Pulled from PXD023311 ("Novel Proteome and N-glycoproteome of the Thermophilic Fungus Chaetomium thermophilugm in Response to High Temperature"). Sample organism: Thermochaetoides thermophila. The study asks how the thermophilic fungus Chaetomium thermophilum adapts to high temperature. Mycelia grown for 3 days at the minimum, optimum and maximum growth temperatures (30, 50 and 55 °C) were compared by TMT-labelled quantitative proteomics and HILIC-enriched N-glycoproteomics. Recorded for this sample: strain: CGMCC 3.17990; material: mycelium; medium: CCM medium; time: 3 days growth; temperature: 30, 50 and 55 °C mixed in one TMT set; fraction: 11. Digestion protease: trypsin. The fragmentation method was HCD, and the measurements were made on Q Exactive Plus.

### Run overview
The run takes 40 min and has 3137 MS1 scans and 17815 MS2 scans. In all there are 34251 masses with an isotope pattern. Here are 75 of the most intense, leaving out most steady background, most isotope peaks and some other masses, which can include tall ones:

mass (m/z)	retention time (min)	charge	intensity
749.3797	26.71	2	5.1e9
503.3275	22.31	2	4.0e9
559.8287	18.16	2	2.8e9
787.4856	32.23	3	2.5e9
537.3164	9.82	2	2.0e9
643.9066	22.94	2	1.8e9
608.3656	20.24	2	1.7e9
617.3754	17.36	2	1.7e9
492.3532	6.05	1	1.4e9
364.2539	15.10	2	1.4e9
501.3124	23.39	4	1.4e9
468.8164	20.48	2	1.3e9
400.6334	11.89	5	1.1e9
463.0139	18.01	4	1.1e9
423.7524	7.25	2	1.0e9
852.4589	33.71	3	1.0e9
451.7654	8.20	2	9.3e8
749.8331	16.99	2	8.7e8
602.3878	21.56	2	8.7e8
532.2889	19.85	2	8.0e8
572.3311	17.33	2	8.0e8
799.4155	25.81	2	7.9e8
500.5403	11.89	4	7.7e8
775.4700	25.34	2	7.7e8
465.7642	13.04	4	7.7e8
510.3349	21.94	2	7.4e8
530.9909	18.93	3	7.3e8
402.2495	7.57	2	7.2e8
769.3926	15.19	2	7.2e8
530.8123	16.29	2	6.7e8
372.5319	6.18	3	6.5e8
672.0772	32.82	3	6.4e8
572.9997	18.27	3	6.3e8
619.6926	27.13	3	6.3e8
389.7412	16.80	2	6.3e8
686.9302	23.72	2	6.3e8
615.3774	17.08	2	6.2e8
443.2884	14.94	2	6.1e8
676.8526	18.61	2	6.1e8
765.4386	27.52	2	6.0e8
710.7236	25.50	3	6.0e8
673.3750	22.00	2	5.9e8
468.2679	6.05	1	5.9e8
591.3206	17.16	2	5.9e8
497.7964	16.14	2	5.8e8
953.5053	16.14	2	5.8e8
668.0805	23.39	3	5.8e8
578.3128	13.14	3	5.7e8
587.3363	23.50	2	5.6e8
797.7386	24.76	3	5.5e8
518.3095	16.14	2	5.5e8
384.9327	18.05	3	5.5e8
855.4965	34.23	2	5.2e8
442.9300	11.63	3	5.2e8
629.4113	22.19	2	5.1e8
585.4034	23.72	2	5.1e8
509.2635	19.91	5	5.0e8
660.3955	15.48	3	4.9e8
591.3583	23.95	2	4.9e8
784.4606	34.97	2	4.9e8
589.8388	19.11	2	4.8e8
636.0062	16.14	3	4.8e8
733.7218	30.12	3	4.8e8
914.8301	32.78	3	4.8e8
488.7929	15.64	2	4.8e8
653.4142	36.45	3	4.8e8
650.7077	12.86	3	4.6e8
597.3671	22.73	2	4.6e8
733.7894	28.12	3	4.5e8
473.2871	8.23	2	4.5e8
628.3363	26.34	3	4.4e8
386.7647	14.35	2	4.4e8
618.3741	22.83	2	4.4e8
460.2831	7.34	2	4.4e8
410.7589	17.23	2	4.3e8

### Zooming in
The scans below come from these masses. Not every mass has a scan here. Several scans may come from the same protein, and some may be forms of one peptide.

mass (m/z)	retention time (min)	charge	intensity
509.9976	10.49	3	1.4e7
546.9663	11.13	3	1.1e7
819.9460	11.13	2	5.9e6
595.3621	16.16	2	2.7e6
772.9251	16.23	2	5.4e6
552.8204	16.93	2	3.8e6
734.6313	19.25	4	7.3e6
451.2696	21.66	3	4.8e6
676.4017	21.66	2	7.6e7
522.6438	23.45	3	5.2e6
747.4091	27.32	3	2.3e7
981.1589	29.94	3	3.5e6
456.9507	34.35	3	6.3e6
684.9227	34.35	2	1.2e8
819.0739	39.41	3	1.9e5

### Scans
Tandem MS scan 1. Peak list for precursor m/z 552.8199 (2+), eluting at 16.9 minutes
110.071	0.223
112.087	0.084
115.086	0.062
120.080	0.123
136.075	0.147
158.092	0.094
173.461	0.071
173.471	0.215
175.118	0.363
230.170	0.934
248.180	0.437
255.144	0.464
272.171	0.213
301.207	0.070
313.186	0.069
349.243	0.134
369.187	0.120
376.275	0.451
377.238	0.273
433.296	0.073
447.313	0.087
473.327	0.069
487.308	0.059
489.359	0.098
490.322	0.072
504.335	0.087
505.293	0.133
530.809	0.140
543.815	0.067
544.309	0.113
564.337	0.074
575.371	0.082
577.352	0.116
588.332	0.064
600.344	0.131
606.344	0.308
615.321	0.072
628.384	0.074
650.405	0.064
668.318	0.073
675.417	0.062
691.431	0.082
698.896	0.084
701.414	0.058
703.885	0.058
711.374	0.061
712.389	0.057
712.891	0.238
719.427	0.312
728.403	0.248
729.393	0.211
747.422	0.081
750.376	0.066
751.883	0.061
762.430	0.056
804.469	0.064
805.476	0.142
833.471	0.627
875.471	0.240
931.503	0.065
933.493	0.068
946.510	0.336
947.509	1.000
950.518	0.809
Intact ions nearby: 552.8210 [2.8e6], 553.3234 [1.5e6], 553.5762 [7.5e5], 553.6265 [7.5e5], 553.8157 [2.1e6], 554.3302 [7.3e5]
Best hit: [TMT6plex]-FQTLNPR
Est. probability: 99%
From: Mediator of RNA polymerase II transcription subunit 14 (CTHT_0057660, G0SCL5, Chaetomium thermophilum)
What each peak is: 175.12 = y1+ | 272.17 = y2+ | 600.34 = y5+ | 728.40 = y6+ | 377.24 = b1+ | 505.29 = b2+ | 606.34 = b3+ | 719.43 = b4+ | 833.47 = b5+ | 158.09 = y1-NH3+ | 255.14 = y2-NH3+ | 369.19 = y3-NH3+ | 711.37 = y6-NH3+ | 588.33 = b3-H2O+ | 701.41 = b4-H2O+ | 349.24 = a1+ | 691.43 = a4+ | 805.48 = a5+ | 543.82 = precursor-H2O++ | 544.31 = precursor-NH3++ | 112.09 = immonium R-NH3 | 120.08 = immonium F | 230.17 = tag ion

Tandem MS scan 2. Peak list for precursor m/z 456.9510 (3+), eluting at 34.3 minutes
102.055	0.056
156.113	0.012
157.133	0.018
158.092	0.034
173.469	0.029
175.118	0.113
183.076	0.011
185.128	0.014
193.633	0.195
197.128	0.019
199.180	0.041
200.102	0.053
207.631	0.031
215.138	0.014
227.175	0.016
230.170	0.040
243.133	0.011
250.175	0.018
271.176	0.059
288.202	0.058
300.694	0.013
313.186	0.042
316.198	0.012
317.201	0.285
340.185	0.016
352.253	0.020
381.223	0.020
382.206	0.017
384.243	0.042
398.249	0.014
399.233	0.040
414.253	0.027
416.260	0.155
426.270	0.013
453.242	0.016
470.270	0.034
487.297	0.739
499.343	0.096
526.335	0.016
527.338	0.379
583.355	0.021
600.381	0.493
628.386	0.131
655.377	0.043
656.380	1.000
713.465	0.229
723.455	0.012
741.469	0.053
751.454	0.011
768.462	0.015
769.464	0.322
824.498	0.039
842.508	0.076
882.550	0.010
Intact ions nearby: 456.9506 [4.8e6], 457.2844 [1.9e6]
Best hit: [TMT6plex]-SPLELLAQLR
Est. probability: 99%
From: Rhodanese domain-containing protein (CTHT_0072010, G0SFT0, Chaetomium thermophilum)
What each peak is: 175.12 = y1+ | 288.20 = y2+ | 416.26 = y3+ | 487.30 = y4+ | 600.38 = y5+ | 300.69 = y5++ | 713.47 = y6+ | 842.51 = y7+ | 317.20 = b1+ | 414.25 = b2+ | 527.34 = b3+ | 656.38 = b4+ | 769.46 = b5+ | 882.55 = b6+ | 158.09 = y1-NH3+ | 271.18 = y2-NH3+ | 398.25 = y3-H2O+ | 399.23 = y3-NH3+ | 470.27 = y4-NH3+ | 583.36 = y5-NH3+ | 824.50 = y7-H2O+ | 751.45 = b5-H2O+ | 499.34 = a3+ | 628.39 = a4+ | 741.47 = a5+ | 157.13 = internal-LA-CO | 185.13 = internal-LA | 199.18 = internal-LL-CO | 200.10 = internal-AQ | 215.14 = internal-LE-CO | 227.18 = internal-LL | 243.13 = internal-LE | 313.19 = internal-LAQ | 340.19 = internal-PLE | 426.27 = internal-LLAQ | 102.06 = immonium E | 230.17 = tag ion

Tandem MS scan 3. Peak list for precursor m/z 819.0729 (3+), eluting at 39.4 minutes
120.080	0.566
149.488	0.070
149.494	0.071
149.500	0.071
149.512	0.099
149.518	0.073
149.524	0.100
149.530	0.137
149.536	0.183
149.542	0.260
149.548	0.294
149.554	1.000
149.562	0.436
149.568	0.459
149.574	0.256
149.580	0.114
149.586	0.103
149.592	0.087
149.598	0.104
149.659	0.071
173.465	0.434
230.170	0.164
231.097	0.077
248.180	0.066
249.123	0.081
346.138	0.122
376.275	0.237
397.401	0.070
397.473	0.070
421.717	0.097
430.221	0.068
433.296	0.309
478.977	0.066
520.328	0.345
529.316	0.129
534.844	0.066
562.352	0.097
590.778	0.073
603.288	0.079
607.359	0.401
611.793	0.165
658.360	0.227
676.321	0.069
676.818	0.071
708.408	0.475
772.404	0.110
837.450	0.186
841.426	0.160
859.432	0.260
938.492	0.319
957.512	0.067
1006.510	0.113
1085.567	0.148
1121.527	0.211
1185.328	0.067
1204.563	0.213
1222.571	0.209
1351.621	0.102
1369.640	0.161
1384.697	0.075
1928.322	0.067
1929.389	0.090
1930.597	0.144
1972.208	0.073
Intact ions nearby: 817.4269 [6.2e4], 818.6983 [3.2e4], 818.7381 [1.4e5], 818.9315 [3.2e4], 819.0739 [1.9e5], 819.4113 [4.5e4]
Best hit: no reliable match
Part of the spectrum fits: [TMT6plex]-DIAEGGSFDTFFTETSSGK[TMT6plex], charge 3, m/z 818.74; its peaks: 376.28 = y1+ | 433.30 = y2+ | 520.33 = y3+ | 529.32 = b3+ | 607.36 = y4+ | 658.36 = b4+ | 708.41 = y5+ | 772.40 = b6+ | 837.45 = y6+ | 859.43 = b7+ | 1006.51 = b8+ | 1085.57 = y8+ | 1121.53 = b9+ | 1369.64 = b11+

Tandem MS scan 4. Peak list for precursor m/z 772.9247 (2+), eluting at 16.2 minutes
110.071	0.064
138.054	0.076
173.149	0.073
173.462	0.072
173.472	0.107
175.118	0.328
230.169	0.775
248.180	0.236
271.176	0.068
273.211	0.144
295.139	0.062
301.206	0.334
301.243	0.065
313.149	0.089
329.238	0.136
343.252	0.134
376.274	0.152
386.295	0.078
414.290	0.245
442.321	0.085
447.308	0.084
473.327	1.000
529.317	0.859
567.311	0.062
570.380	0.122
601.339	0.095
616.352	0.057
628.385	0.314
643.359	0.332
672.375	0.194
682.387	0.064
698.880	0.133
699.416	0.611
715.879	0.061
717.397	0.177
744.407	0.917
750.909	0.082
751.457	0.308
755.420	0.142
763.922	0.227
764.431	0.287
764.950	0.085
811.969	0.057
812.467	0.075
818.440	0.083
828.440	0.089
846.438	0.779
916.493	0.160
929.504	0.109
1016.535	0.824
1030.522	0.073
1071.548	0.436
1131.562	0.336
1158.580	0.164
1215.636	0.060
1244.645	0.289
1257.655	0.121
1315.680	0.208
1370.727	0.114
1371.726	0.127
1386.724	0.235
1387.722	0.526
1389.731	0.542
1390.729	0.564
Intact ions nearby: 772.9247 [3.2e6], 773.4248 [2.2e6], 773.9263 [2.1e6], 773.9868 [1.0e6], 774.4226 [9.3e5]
Best hit: [TMT6plex]-AIDSTEPSQVIR
Est. probability: 99%
From: E3 ubiquitin-protein ligase PEP5 (CTHT_0015500, G0S204, Chaetomium thermophilum)
What each peak is: 175.12 = y1+ | 699.42 = y6+ | 929.50 = y8+ | 1016.54 = y9+ | 1131.56 = y10+ | 1244.65 = y11+ | 301.21 = b1+ | 414.29 = b2+ | 529.32 = b3+ | 616.35 = b4+ | 717.40 = b5+ | 846.44 = b6+ | 1030.52 = b8+ | 1158.58 = b9+ | 1257.66 = b10+ | 1370.73 = b11+ | 271.18 = y2-NH3+ | 682.39 = y6-NH3+ | 273.21 = a1+ | 386.30 = a2+ | 818.44 = a6+ | 763.92 = precursor-H2O++ | 295.14 = internal-PSQ-H2O | 313.15 = internal-PSQ | 230.17 = tag ion | 1371.73 = b11+ isotope
Probably mixed in: [TMT6plex]-VLADGPSSDPK[TMT6plex], charge 2, m/z 772.44; its peaks: 376.27 = y1+ | 442.32 = b2+ | 473.33 = y2+ | 628.39 = b4+ | 916.49 = y7+ | 1071.55 = b9+ | 1215.64 = y10+

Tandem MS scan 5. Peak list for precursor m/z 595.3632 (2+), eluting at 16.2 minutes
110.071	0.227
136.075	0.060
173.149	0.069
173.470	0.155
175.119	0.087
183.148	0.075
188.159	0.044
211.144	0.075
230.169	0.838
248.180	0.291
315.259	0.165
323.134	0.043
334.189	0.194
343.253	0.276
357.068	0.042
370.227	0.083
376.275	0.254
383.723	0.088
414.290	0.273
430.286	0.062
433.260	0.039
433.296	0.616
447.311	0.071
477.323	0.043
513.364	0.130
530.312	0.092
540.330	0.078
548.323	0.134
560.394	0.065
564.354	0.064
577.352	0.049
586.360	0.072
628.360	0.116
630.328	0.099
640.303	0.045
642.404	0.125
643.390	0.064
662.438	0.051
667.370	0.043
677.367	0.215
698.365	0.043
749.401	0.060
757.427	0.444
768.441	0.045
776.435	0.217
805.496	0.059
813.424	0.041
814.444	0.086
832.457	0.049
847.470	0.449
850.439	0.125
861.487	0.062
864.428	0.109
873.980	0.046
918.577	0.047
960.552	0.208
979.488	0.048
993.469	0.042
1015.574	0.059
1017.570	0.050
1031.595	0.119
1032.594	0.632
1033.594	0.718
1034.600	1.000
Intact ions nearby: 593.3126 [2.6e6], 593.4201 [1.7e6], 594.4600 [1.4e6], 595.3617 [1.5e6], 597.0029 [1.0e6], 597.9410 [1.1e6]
Best hit: [TMT6plex]-LAVEDGK[TMT6plex]
Est. probability: 99%
From: ATP-dependent RNA helicase SUV3, mitochondrial (CTHT_0032870, G0S5G4, Chaetomium thermophilum)
What each peak is: 376.28 = y1+ | 433.30 = y2+ | 548.32 = y3+ | 677.37 = y4+ | 776.44 = y5+ | 847.47 = y6+ | 343.25 = b1+ | 414.29 = b2+ | 513.36 = b3+ | 642.40 = b4+ | 757.43 = b5+ | 814.44 = b6+ | 530.31 = y3-H2O+ | 315.26 = a1+ | 586.36 = precursor-H2O++ | 230.17 = tag ion

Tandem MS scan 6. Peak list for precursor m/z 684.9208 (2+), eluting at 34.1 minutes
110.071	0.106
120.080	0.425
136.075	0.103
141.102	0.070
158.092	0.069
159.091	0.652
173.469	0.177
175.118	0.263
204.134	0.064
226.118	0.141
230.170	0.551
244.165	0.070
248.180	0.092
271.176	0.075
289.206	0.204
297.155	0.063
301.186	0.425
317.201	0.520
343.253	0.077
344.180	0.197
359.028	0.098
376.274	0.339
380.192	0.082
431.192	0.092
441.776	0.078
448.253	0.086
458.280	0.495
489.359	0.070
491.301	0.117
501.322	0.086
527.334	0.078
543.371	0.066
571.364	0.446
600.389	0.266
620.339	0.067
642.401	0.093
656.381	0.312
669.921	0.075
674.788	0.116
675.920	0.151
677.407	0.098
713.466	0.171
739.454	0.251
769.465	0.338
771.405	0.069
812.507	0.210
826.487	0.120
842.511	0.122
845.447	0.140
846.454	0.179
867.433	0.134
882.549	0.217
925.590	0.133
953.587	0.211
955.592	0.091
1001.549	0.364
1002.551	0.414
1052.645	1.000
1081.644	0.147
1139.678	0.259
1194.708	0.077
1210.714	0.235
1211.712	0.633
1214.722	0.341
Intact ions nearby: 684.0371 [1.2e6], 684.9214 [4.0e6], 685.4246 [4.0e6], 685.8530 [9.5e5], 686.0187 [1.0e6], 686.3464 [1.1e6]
Same neutral mass as scan 2, at another charge and at about the same time. Shared peaks include scan 2's b1+, b3+, b4+, b5+, b6+, y1+, y6+ and y7+.
Best hit: [TMT6plex]-SPLELLAQLR
Est. probability: 99%
From: Rhodanese domain-containing protein (CTHT_0072010, G0SFT0, Chaetomium thermophilum)
What each peak is: 175.12 = y1+ | 713.47 = y6+ | 842.51 = y7+ | 955.59 = y8+ | 1052.65 = y9+ | 317.20 = b1+ | 527.33 = b3+ | 656.38 = b4+ | 769.47 = b5+ | 882.55 = b6+ | 953.59 = b7+ | 1081.64 = b8+ | 158.09 = y1-NH3+ | 271.18 = y2-NH3+ | 289.21 = a1+ | 925.59 = a7+ | 675.92 = precursor-H2O++ | 230.17 = tag ion

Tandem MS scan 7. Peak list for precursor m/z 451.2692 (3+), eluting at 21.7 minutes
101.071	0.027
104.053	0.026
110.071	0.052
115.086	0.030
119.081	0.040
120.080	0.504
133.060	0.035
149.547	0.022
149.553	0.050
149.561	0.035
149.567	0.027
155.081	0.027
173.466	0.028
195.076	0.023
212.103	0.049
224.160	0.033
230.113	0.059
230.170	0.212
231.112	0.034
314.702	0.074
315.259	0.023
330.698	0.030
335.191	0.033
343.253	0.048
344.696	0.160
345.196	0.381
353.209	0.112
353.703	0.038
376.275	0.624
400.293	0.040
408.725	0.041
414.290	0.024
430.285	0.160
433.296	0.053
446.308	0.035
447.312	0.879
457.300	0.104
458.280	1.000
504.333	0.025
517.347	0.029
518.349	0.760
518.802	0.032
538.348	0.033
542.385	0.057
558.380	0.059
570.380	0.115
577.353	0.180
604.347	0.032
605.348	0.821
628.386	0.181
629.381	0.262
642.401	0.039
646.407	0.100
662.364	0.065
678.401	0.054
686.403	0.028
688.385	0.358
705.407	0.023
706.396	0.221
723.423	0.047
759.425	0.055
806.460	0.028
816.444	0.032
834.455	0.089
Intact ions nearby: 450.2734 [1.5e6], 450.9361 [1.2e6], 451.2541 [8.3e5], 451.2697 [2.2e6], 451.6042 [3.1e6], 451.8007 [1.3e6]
Best hit: [TMT6plex]-DLFTQAAK[TMT6plex]
Est. probability: 99%
From: non-specific serine/threonine protein kinase (CTHT_0045140, G0S9A6, Chaetomium thermophilum)
What each peak is: 376.28 = y1+ | 447.31 = y2+ | 224.16 = y2++ | 518.35 = y3+ | 646.41 = y4+ | 345.20 = b1+ | 458.28 = b2+ | 605.35 = b3+ | 706.40 = b4+ | 834.46 = b5+ | 629.38 = y4-NH3+ | 688.39 = b4-H2O+ | 816.44 = b5-H2O+ | 430.29 = a2+ | 577.35 = a3+ | 678.40 = a4+ | 806.46 = a5+ | 212.10 = internal-TQ-H2O | 230.11 = internal-TQ | 101.07 = immonium Q | 120.08 = immonium F | 230.17 = tag ion

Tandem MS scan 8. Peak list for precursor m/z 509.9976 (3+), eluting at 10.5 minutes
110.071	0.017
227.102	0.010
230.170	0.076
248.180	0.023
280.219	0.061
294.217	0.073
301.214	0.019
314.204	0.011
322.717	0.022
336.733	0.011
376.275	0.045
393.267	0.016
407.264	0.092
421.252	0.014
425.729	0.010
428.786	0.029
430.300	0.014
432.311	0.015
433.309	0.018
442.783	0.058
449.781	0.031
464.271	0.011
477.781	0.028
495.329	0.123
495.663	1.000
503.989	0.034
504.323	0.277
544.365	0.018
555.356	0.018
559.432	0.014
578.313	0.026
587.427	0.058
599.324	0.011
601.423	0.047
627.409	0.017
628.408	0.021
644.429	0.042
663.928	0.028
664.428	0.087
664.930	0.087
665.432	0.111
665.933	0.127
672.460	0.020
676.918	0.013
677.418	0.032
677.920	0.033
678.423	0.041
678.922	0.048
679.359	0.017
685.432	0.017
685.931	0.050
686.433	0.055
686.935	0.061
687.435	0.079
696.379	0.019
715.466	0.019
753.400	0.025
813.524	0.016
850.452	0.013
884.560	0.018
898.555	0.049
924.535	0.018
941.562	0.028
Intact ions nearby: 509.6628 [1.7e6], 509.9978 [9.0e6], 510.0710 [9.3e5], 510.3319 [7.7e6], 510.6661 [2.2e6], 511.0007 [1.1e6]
Best hit: unidentified

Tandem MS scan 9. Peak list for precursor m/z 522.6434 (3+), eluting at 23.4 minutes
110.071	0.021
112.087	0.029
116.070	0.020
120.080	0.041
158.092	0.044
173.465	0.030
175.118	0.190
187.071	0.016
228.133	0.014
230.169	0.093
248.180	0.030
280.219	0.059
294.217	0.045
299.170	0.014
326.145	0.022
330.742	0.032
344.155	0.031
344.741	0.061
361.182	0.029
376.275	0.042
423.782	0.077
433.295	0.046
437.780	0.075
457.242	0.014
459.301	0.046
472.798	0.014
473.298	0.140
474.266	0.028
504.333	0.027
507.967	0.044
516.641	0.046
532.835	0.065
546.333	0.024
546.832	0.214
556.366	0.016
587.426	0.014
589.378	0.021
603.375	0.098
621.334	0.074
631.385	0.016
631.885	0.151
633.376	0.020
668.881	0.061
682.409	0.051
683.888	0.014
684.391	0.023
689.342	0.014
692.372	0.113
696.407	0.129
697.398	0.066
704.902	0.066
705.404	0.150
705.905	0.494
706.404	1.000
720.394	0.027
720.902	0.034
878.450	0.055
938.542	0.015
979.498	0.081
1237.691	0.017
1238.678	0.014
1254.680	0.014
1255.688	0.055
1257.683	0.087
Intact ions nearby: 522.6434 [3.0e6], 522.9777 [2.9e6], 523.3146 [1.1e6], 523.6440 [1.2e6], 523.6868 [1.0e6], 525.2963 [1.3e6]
Best hit: [TMT6plex]-K[TMT6plex]TWAFLGER
Est. probability: 99%
From: Major facilitator superfamily (MFS) profile domain-containing protein (CTHT_0016840, G0S2D4, Chaetomium thermophilum)
What each peak is: 175.12 = y1+ | 361.18 = y3+ | 474.27 = y4+ | 621.33 = y5+ | 692.37 = y6+ | 878.45 = y7+ | 979.50 = y8+ | 587.43 = b1+ | 294.22 = b1++ | 344.74 = b2++ | 437.78 = b3++ | 473.30 = b4++ | 546.83 = b5++ | 603.38 = b6++ | 631.89 = b7++ | 696.41 = b8++ | 158.09 = y1-NH3+ | 344.16 = y3-NH3+ | 457.24 = y4-NH3+ | 516.64 = precursor-H2O+++ | 112.09 = immonium R-NH3 | 120.08 = immonium F | 230.17 = tag ion

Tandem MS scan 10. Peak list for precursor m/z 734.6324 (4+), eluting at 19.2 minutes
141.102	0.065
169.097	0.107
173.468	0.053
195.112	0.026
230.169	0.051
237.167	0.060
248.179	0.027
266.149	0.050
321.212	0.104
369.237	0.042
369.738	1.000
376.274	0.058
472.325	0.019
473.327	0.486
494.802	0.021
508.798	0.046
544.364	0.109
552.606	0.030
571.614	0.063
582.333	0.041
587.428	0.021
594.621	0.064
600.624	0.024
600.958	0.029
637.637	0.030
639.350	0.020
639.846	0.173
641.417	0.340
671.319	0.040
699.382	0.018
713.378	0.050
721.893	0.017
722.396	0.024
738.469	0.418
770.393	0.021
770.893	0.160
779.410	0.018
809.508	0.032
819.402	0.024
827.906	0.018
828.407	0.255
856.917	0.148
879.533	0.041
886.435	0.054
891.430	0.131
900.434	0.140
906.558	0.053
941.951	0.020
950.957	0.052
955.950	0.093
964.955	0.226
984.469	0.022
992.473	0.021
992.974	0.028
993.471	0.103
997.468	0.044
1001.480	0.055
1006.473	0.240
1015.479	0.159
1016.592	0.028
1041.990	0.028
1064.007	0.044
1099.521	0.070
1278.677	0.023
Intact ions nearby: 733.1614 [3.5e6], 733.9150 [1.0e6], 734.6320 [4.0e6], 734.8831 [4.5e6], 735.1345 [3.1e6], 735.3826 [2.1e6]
Best hit: [TMT6plex]-K[TMT6plex]YEHFDFDDGSETPAPPAPK[TMT6plex]
Est. probability: 99%
From: Uncharacterized protein (CTHT_0054070, G0SBM1, Chaetomium thermophilum)
What each peak is: 376.27 = y1+ | 473.33 = y2+ | 237.17 = y2++ | 544.36 = y3+ | 641.42 = y4+ | 321.21 = y4++ | 738.47 = y5+ | 369.74 = y5++ | 809.51 = y6+ | 906.56 = y7+ | 587.43 = b1+ | 879.53 = b3+ | 1016.59 = b4+ | 508.80 = b4++ | 582.33 = b5++ | 1278.68 = b6+ | 639.85 = b6++ | 713.38 = b7++ | 770.89 = b8++ | 828.41 = b9++ | 552.61 = b9+++ | 856.92 = b10++ | 571.61 = b10+++ | 900.43 = b11++ | 600.62 = b11+++ | 964.96 = b12++ | 1015.48 = b13++ | 1064.01 = b14++ | 1099.52 = b15++ | 819.40 = b9-H2O++ | 891.43 = b11-H2O++ | 955.95 = b12-H2O++ | 1006.47 = b13-H2O++ | 141.10 = internal-PA-CO | 169.10 = internal-PA | 195.11 = internal-PP | 266.15 = internal-PAP | 230.17 = tag ion | 600.96 = b11+++ isotope

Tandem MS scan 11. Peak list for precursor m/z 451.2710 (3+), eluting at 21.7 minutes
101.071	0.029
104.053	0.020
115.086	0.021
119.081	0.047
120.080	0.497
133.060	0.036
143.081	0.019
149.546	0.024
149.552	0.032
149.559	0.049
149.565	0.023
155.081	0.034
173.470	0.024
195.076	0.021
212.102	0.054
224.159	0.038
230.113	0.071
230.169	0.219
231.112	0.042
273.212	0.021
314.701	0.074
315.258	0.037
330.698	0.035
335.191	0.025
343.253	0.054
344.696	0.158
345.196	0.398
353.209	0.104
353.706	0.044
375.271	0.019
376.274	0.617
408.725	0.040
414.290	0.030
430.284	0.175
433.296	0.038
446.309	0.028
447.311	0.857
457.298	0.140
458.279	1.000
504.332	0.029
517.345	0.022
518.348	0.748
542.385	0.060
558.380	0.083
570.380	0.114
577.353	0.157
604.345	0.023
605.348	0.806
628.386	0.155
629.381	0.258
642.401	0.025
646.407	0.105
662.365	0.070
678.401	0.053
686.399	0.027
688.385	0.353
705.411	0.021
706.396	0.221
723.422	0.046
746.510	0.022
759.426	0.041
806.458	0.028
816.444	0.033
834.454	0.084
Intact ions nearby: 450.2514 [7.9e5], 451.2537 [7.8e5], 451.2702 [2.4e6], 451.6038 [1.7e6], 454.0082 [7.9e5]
The same precursor as scan 7 and at about the same time. Recurring here: scan 7's b3+, b4+, b5+, y1+, y2+, y2++, y3+ and y4+.
Best hit: [TMT6plex]-DLFTQAAK[TMT6plex]
Est. probability: 99%
From: non-specific serine/threonine protein kinase (CTHT_0045140, G0S9A6, Chaetomium thermophilum)
What each peak is: 376.27 = y1+ | 447.31 = y2+ | 224.16 = y2++ | 518.35 = y3+ | 646.41 = y4+ | 345.20 = b1+ | 458.28 = b2+ | 605.35 = b3+ | 706.40 = b4+ | 834.45 = b5+ | 629.38 = y4-NH3+ | 688.39 = b4-H2O+ | 816.44 = b5-H2O+ | 430.28 = a2+ | 577.35 = a3+ | 678.40 = a4+ | 806.46 = a5+ | 115.09 = internal-AA-CO | 143.08 = internal-AA | 212.10 = internal-TQ-H2O | 230.11 = internal-TQ | 101.07 = immonium Q | 120.08 = immonium F | 230.17 = tag ion

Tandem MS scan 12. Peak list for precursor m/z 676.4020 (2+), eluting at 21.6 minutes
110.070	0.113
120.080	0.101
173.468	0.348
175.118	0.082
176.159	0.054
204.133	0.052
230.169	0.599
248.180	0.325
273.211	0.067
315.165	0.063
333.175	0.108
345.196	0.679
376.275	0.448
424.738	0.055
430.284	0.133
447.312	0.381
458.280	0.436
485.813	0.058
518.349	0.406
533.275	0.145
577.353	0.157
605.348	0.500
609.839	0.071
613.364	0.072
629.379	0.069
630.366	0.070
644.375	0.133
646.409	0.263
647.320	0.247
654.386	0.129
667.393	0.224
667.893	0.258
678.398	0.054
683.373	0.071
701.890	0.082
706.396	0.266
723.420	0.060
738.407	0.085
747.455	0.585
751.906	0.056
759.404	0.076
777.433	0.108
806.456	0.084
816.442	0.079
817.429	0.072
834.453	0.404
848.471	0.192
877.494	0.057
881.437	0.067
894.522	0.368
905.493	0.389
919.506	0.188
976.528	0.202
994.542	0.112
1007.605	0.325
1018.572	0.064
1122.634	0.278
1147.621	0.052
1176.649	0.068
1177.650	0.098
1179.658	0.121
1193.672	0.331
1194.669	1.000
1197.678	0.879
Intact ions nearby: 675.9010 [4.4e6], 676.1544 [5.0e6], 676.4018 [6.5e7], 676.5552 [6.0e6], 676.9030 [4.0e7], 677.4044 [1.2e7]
The same neutral mass as scan 11, at another charge and at about the same time. Shared peaks include that scan's b2+, b3+, b4+, b5+, y1+, y2+, y3+ and y4+.
Best hit: [TMT6plex]-DLFTQAAK[TMT6plex]
Est. probability: 99%
From: non-specific serine/threonine protein kinase (CTHT_0045140, G0S9A6, Chaetomium thermophilum)
What each peak is: 376.28 = y1+ | 447.31 = y2+ | 518.35 = y3+ | 646.41 = y4+ | 747.46 = y5+ | 894.52 = y6+ | 1007.61 = y7+ | 345.20 = b1+ | 458.28 = b2+ | 605.35 = b3+ | 706.40 = b4+ | 834.45 = b5+ | 905.49 = b6+ | 976.53 = b7+ | 629.38 = y4-NH3+ | 877.49 = y6-NH3+ | 816.44 = b5-H2O+ | 817.43 = b5-NH3+ | 430.28 = a2+ | 577.35 = a3+ | 678.40 = a4+ | 806.46 = a5+ | 667.39 = precursor-H2O++ | 667.89 = precursor-NH3++ | 120.08 = immonium F | 230.17 = tag ion

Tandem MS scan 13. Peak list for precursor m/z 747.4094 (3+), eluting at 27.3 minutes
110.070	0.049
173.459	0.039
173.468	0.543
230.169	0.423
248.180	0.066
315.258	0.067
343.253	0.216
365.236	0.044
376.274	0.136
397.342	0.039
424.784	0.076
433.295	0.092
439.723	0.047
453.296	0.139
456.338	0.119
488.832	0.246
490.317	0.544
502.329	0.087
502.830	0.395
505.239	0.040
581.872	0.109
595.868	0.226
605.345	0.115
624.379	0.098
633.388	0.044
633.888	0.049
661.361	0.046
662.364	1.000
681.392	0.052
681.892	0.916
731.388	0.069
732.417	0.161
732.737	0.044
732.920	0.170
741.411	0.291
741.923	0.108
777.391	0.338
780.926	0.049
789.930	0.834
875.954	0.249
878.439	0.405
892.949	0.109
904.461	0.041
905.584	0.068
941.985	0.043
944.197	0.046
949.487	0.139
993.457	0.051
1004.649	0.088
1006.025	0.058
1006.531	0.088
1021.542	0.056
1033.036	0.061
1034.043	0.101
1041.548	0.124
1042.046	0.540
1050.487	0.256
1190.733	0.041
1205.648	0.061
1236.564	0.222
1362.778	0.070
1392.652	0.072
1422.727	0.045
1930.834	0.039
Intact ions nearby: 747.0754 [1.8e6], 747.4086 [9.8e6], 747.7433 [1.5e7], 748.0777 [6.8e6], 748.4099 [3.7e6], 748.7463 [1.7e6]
Best hit: [TMT6plex]-LGPDEHRIAIGGDGMGGK[TMT6plex] selected as M+2
Est. probability: 75%
Close rivals: anything else [25%]
From: Uncharacterized protein (CTHT_0054070, G0SBM1, Chaetomium thermophilum), if the peptide is right
What each peak is: 376.27 = y1+ | 433.30 = y2+ | 490.32 = y3+ | 343.25 = b1+ | 780.93 = b13++ | 315.26 = a1+ | 110.07 = immonium H | 230.17 = tag ion

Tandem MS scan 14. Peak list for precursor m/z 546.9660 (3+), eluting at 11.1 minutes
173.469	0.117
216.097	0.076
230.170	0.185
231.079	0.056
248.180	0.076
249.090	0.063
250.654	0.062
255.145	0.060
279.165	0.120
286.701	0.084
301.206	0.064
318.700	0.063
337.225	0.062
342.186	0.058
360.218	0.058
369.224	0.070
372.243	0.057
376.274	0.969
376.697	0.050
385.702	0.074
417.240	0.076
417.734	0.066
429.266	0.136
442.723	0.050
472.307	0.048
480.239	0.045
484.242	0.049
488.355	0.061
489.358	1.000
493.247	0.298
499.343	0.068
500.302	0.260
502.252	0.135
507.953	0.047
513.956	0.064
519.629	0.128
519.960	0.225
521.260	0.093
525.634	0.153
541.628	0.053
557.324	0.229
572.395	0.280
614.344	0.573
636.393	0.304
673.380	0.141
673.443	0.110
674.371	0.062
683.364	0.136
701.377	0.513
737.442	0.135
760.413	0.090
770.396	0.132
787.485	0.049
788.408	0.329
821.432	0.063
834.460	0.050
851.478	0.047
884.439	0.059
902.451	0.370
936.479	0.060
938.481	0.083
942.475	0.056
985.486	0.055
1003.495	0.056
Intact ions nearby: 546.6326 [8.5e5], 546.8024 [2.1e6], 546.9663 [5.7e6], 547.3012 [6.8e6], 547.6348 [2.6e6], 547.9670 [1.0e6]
Best hit: [TMT6plex]-AAGAGGSSNTM[Oxidation]LK[TMT6plex]
Est. probability: 99%
From: Uncharacterized protein (CTHT_0056870, G0SCD9, Chaetomium thermophilum)
What each peak is: 376.27 = y1+ | 489.36 = y2+ | 636.39 = y3+ | 318.70 = y3++ | 737.44 = y4+ | 369.22 = y4++ | 851.48 = y5+ | 301.21 = b1+ | 372.24 = b2+ | 429.27 = b3+ | 500.30 = b4+ | 557.32 = b5+ | 614.34 = b6+ | 701.38 = b7+ | 788.41 = b8+ | 902.45 = b9+ | 1003.50 = b10+ | 572.40 = y3-CH4SO+ | 286.70 = y3-CH4SO++ | 673.44 = y4-CH4SO+ | 337.23 = y4-CH4SO++ | 360.22 = y4-H2O++ | 787.49 = y5-CH4SO+ | 834.46 = y5-NH3+ | 417.24 = y5-H2O++ | 417.73 = y5-NH3++ | 683.36 = b7-H2O+ | 770.40 = b8-H2O+ | 884.44 = b9-H2O+ | 985.49 = b10-H2O+ | 472.31 = a4+ | 673.38 = a7+ | 760.41 = a8+ | 525.63 = precursor-CH4SO+++ | 216.10 = internal-NT | 231.08 = internal-TM[Oxidation]-H2O | 249.09 = internal-TM[Oxidation] | 230.17 = tag ion

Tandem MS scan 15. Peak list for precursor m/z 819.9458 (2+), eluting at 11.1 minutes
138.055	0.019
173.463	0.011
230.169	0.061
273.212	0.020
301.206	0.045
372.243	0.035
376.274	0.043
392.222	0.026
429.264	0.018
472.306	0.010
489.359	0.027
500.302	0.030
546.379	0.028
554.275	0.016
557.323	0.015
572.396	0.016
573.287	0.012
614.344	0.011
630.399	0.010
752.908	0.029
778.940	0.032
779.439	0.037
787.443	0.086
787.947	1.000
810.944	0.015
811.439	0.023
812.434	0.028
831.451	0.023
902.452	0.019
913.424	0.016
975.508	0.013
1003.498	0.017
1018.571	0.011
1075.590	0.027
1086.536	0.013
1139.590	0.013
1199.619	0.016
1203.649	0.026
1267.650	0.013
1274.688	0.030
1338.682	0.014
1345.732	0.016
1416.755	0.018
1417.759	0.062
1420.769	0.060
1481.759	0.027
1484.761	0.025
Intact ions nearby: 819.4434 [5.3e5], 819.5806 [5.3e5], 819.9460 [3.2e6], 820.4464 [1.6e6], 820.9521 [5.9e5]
The same neutral mass as scan 14, at another charge and at about the same time. The peaks in common include that scan's b3+, b4+, b5+, b6+, b9+, b10+, y1+ and y2+.
Best hit: [TMT6plex]-AAGAGGSSNTM[Oxidation]LK[TMT6plex]
Est. probability: 99%
From: Uncharacterized protein (CTHT_0056870, G0SCD9, Chaetomium thermophilum)
What each peak is: 376.27 = y1+ | 489.36 = y2+ | 1139.59 = y9+ | 1267.65 = y11+ | 1338.68 = y12+ | 301.21 = b1+ | 372.24 = b2+ | 429.26 = b3+ | 500.30 = b4+ | 557.32 = b5+ | 614.34 = b6+ | 902.45 = b9+ | 1003.50 = b10+ | 572.40 = y3-CH4SO+ | 1018.57 = y8-CH4SO+ | 1075.59 = y9-CH4SO+ | 1203.65 = y11-CH4SO+ | 1274.69 = y12-CH4SO+ | 1086.54 = b11-CH4SO+ | 1199.62 = b12-CH4SO+ | 273.21 = a1+ | 472.31 = a4+ | 975.51 = a10+ | 787.95 = precursor-CH4SO++ | 810.94 = precursor-H2O++ | 811.44 = precursor-NH3++ | 230.17 = tag ion

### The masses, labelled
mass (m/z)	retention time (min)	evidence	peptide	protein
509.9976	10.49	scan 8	no label	-
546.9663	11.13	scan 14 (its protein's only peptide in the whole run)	[TMT6plex]-AAGAGGSSNTM[Oxidation]LK[TMT6plex]	Uncharacterized protein (G0SCD9) (rests on one peptide)
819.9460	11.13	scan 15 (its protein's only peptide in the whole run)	[TMT6plex]-AAGAGGSSNTM[Oxidation]LK[TMT6plex]	Uncharacterized protein (G0SCD9) (rests on one peptide)
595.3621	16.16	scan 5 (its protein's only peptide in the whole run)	[TMT6plex]-LAVEDGK[TMT6plex]	ATP-dependent RNA helicase SUV3, mitochondrial (G0S5G4) (rests on one peptide)
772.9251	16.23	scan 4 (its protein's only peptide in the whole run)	[TMT6plex]-AIDSTEPSQVIR	E3 ubiquitin-protein ligase PEP5 (G0S204) (rests on one peptide)
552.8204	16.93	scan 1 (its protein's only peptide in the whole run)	[TMT6plex]-FQTLNPR	Mediator of RNA polymerase II transcription subunit 14 (G0SCL5) (rests on one peptide)
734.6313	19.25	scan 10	[TMT6plex]-K[TMT6plex]YEHFDFDDGSETPAPPAPK[TMT6plex]	Uncharacterized protein (G0SBM1)
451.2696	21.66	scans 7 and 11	[TMT6plex]-DLFTQAAK[TMT6plex]	non-specific serine/threonine protein kinase (G0S9A6)
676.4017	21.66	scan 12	[TMT6plex]-DLFTQAAK[TMT6plex]	non-specific serine/threonine protein kinase (G0S9A6)
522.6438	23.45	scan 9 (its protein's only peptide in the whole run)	[TMT6plex]-K[TMT6plex]TWAFLGER	Major facilitator superfamily (MFS) profile domain-containing protein (G0S2D4) (rests on one peptide)
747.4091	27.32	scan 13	[TMT6plex]-LGPDEHRIAIGGDGMGGK[TMT6plex] selected as M+2 (uncertain)	Uncharacterized protein (G0SBM1), if the peptide is right
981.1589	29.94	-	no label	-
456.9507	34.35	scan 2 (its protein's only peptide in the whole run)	[TMT6plex]-SPLELLAQLR	Rhodanese domain-containing protein (G0SFT0) (rests on one peptide)
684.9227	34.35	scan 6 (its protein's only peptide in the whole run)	[TMT6plex]-SPLELLAQLR	Rhodanese domain-containing protein (G0SFT0) (rests on one peptide)
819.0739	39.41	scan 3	no label	-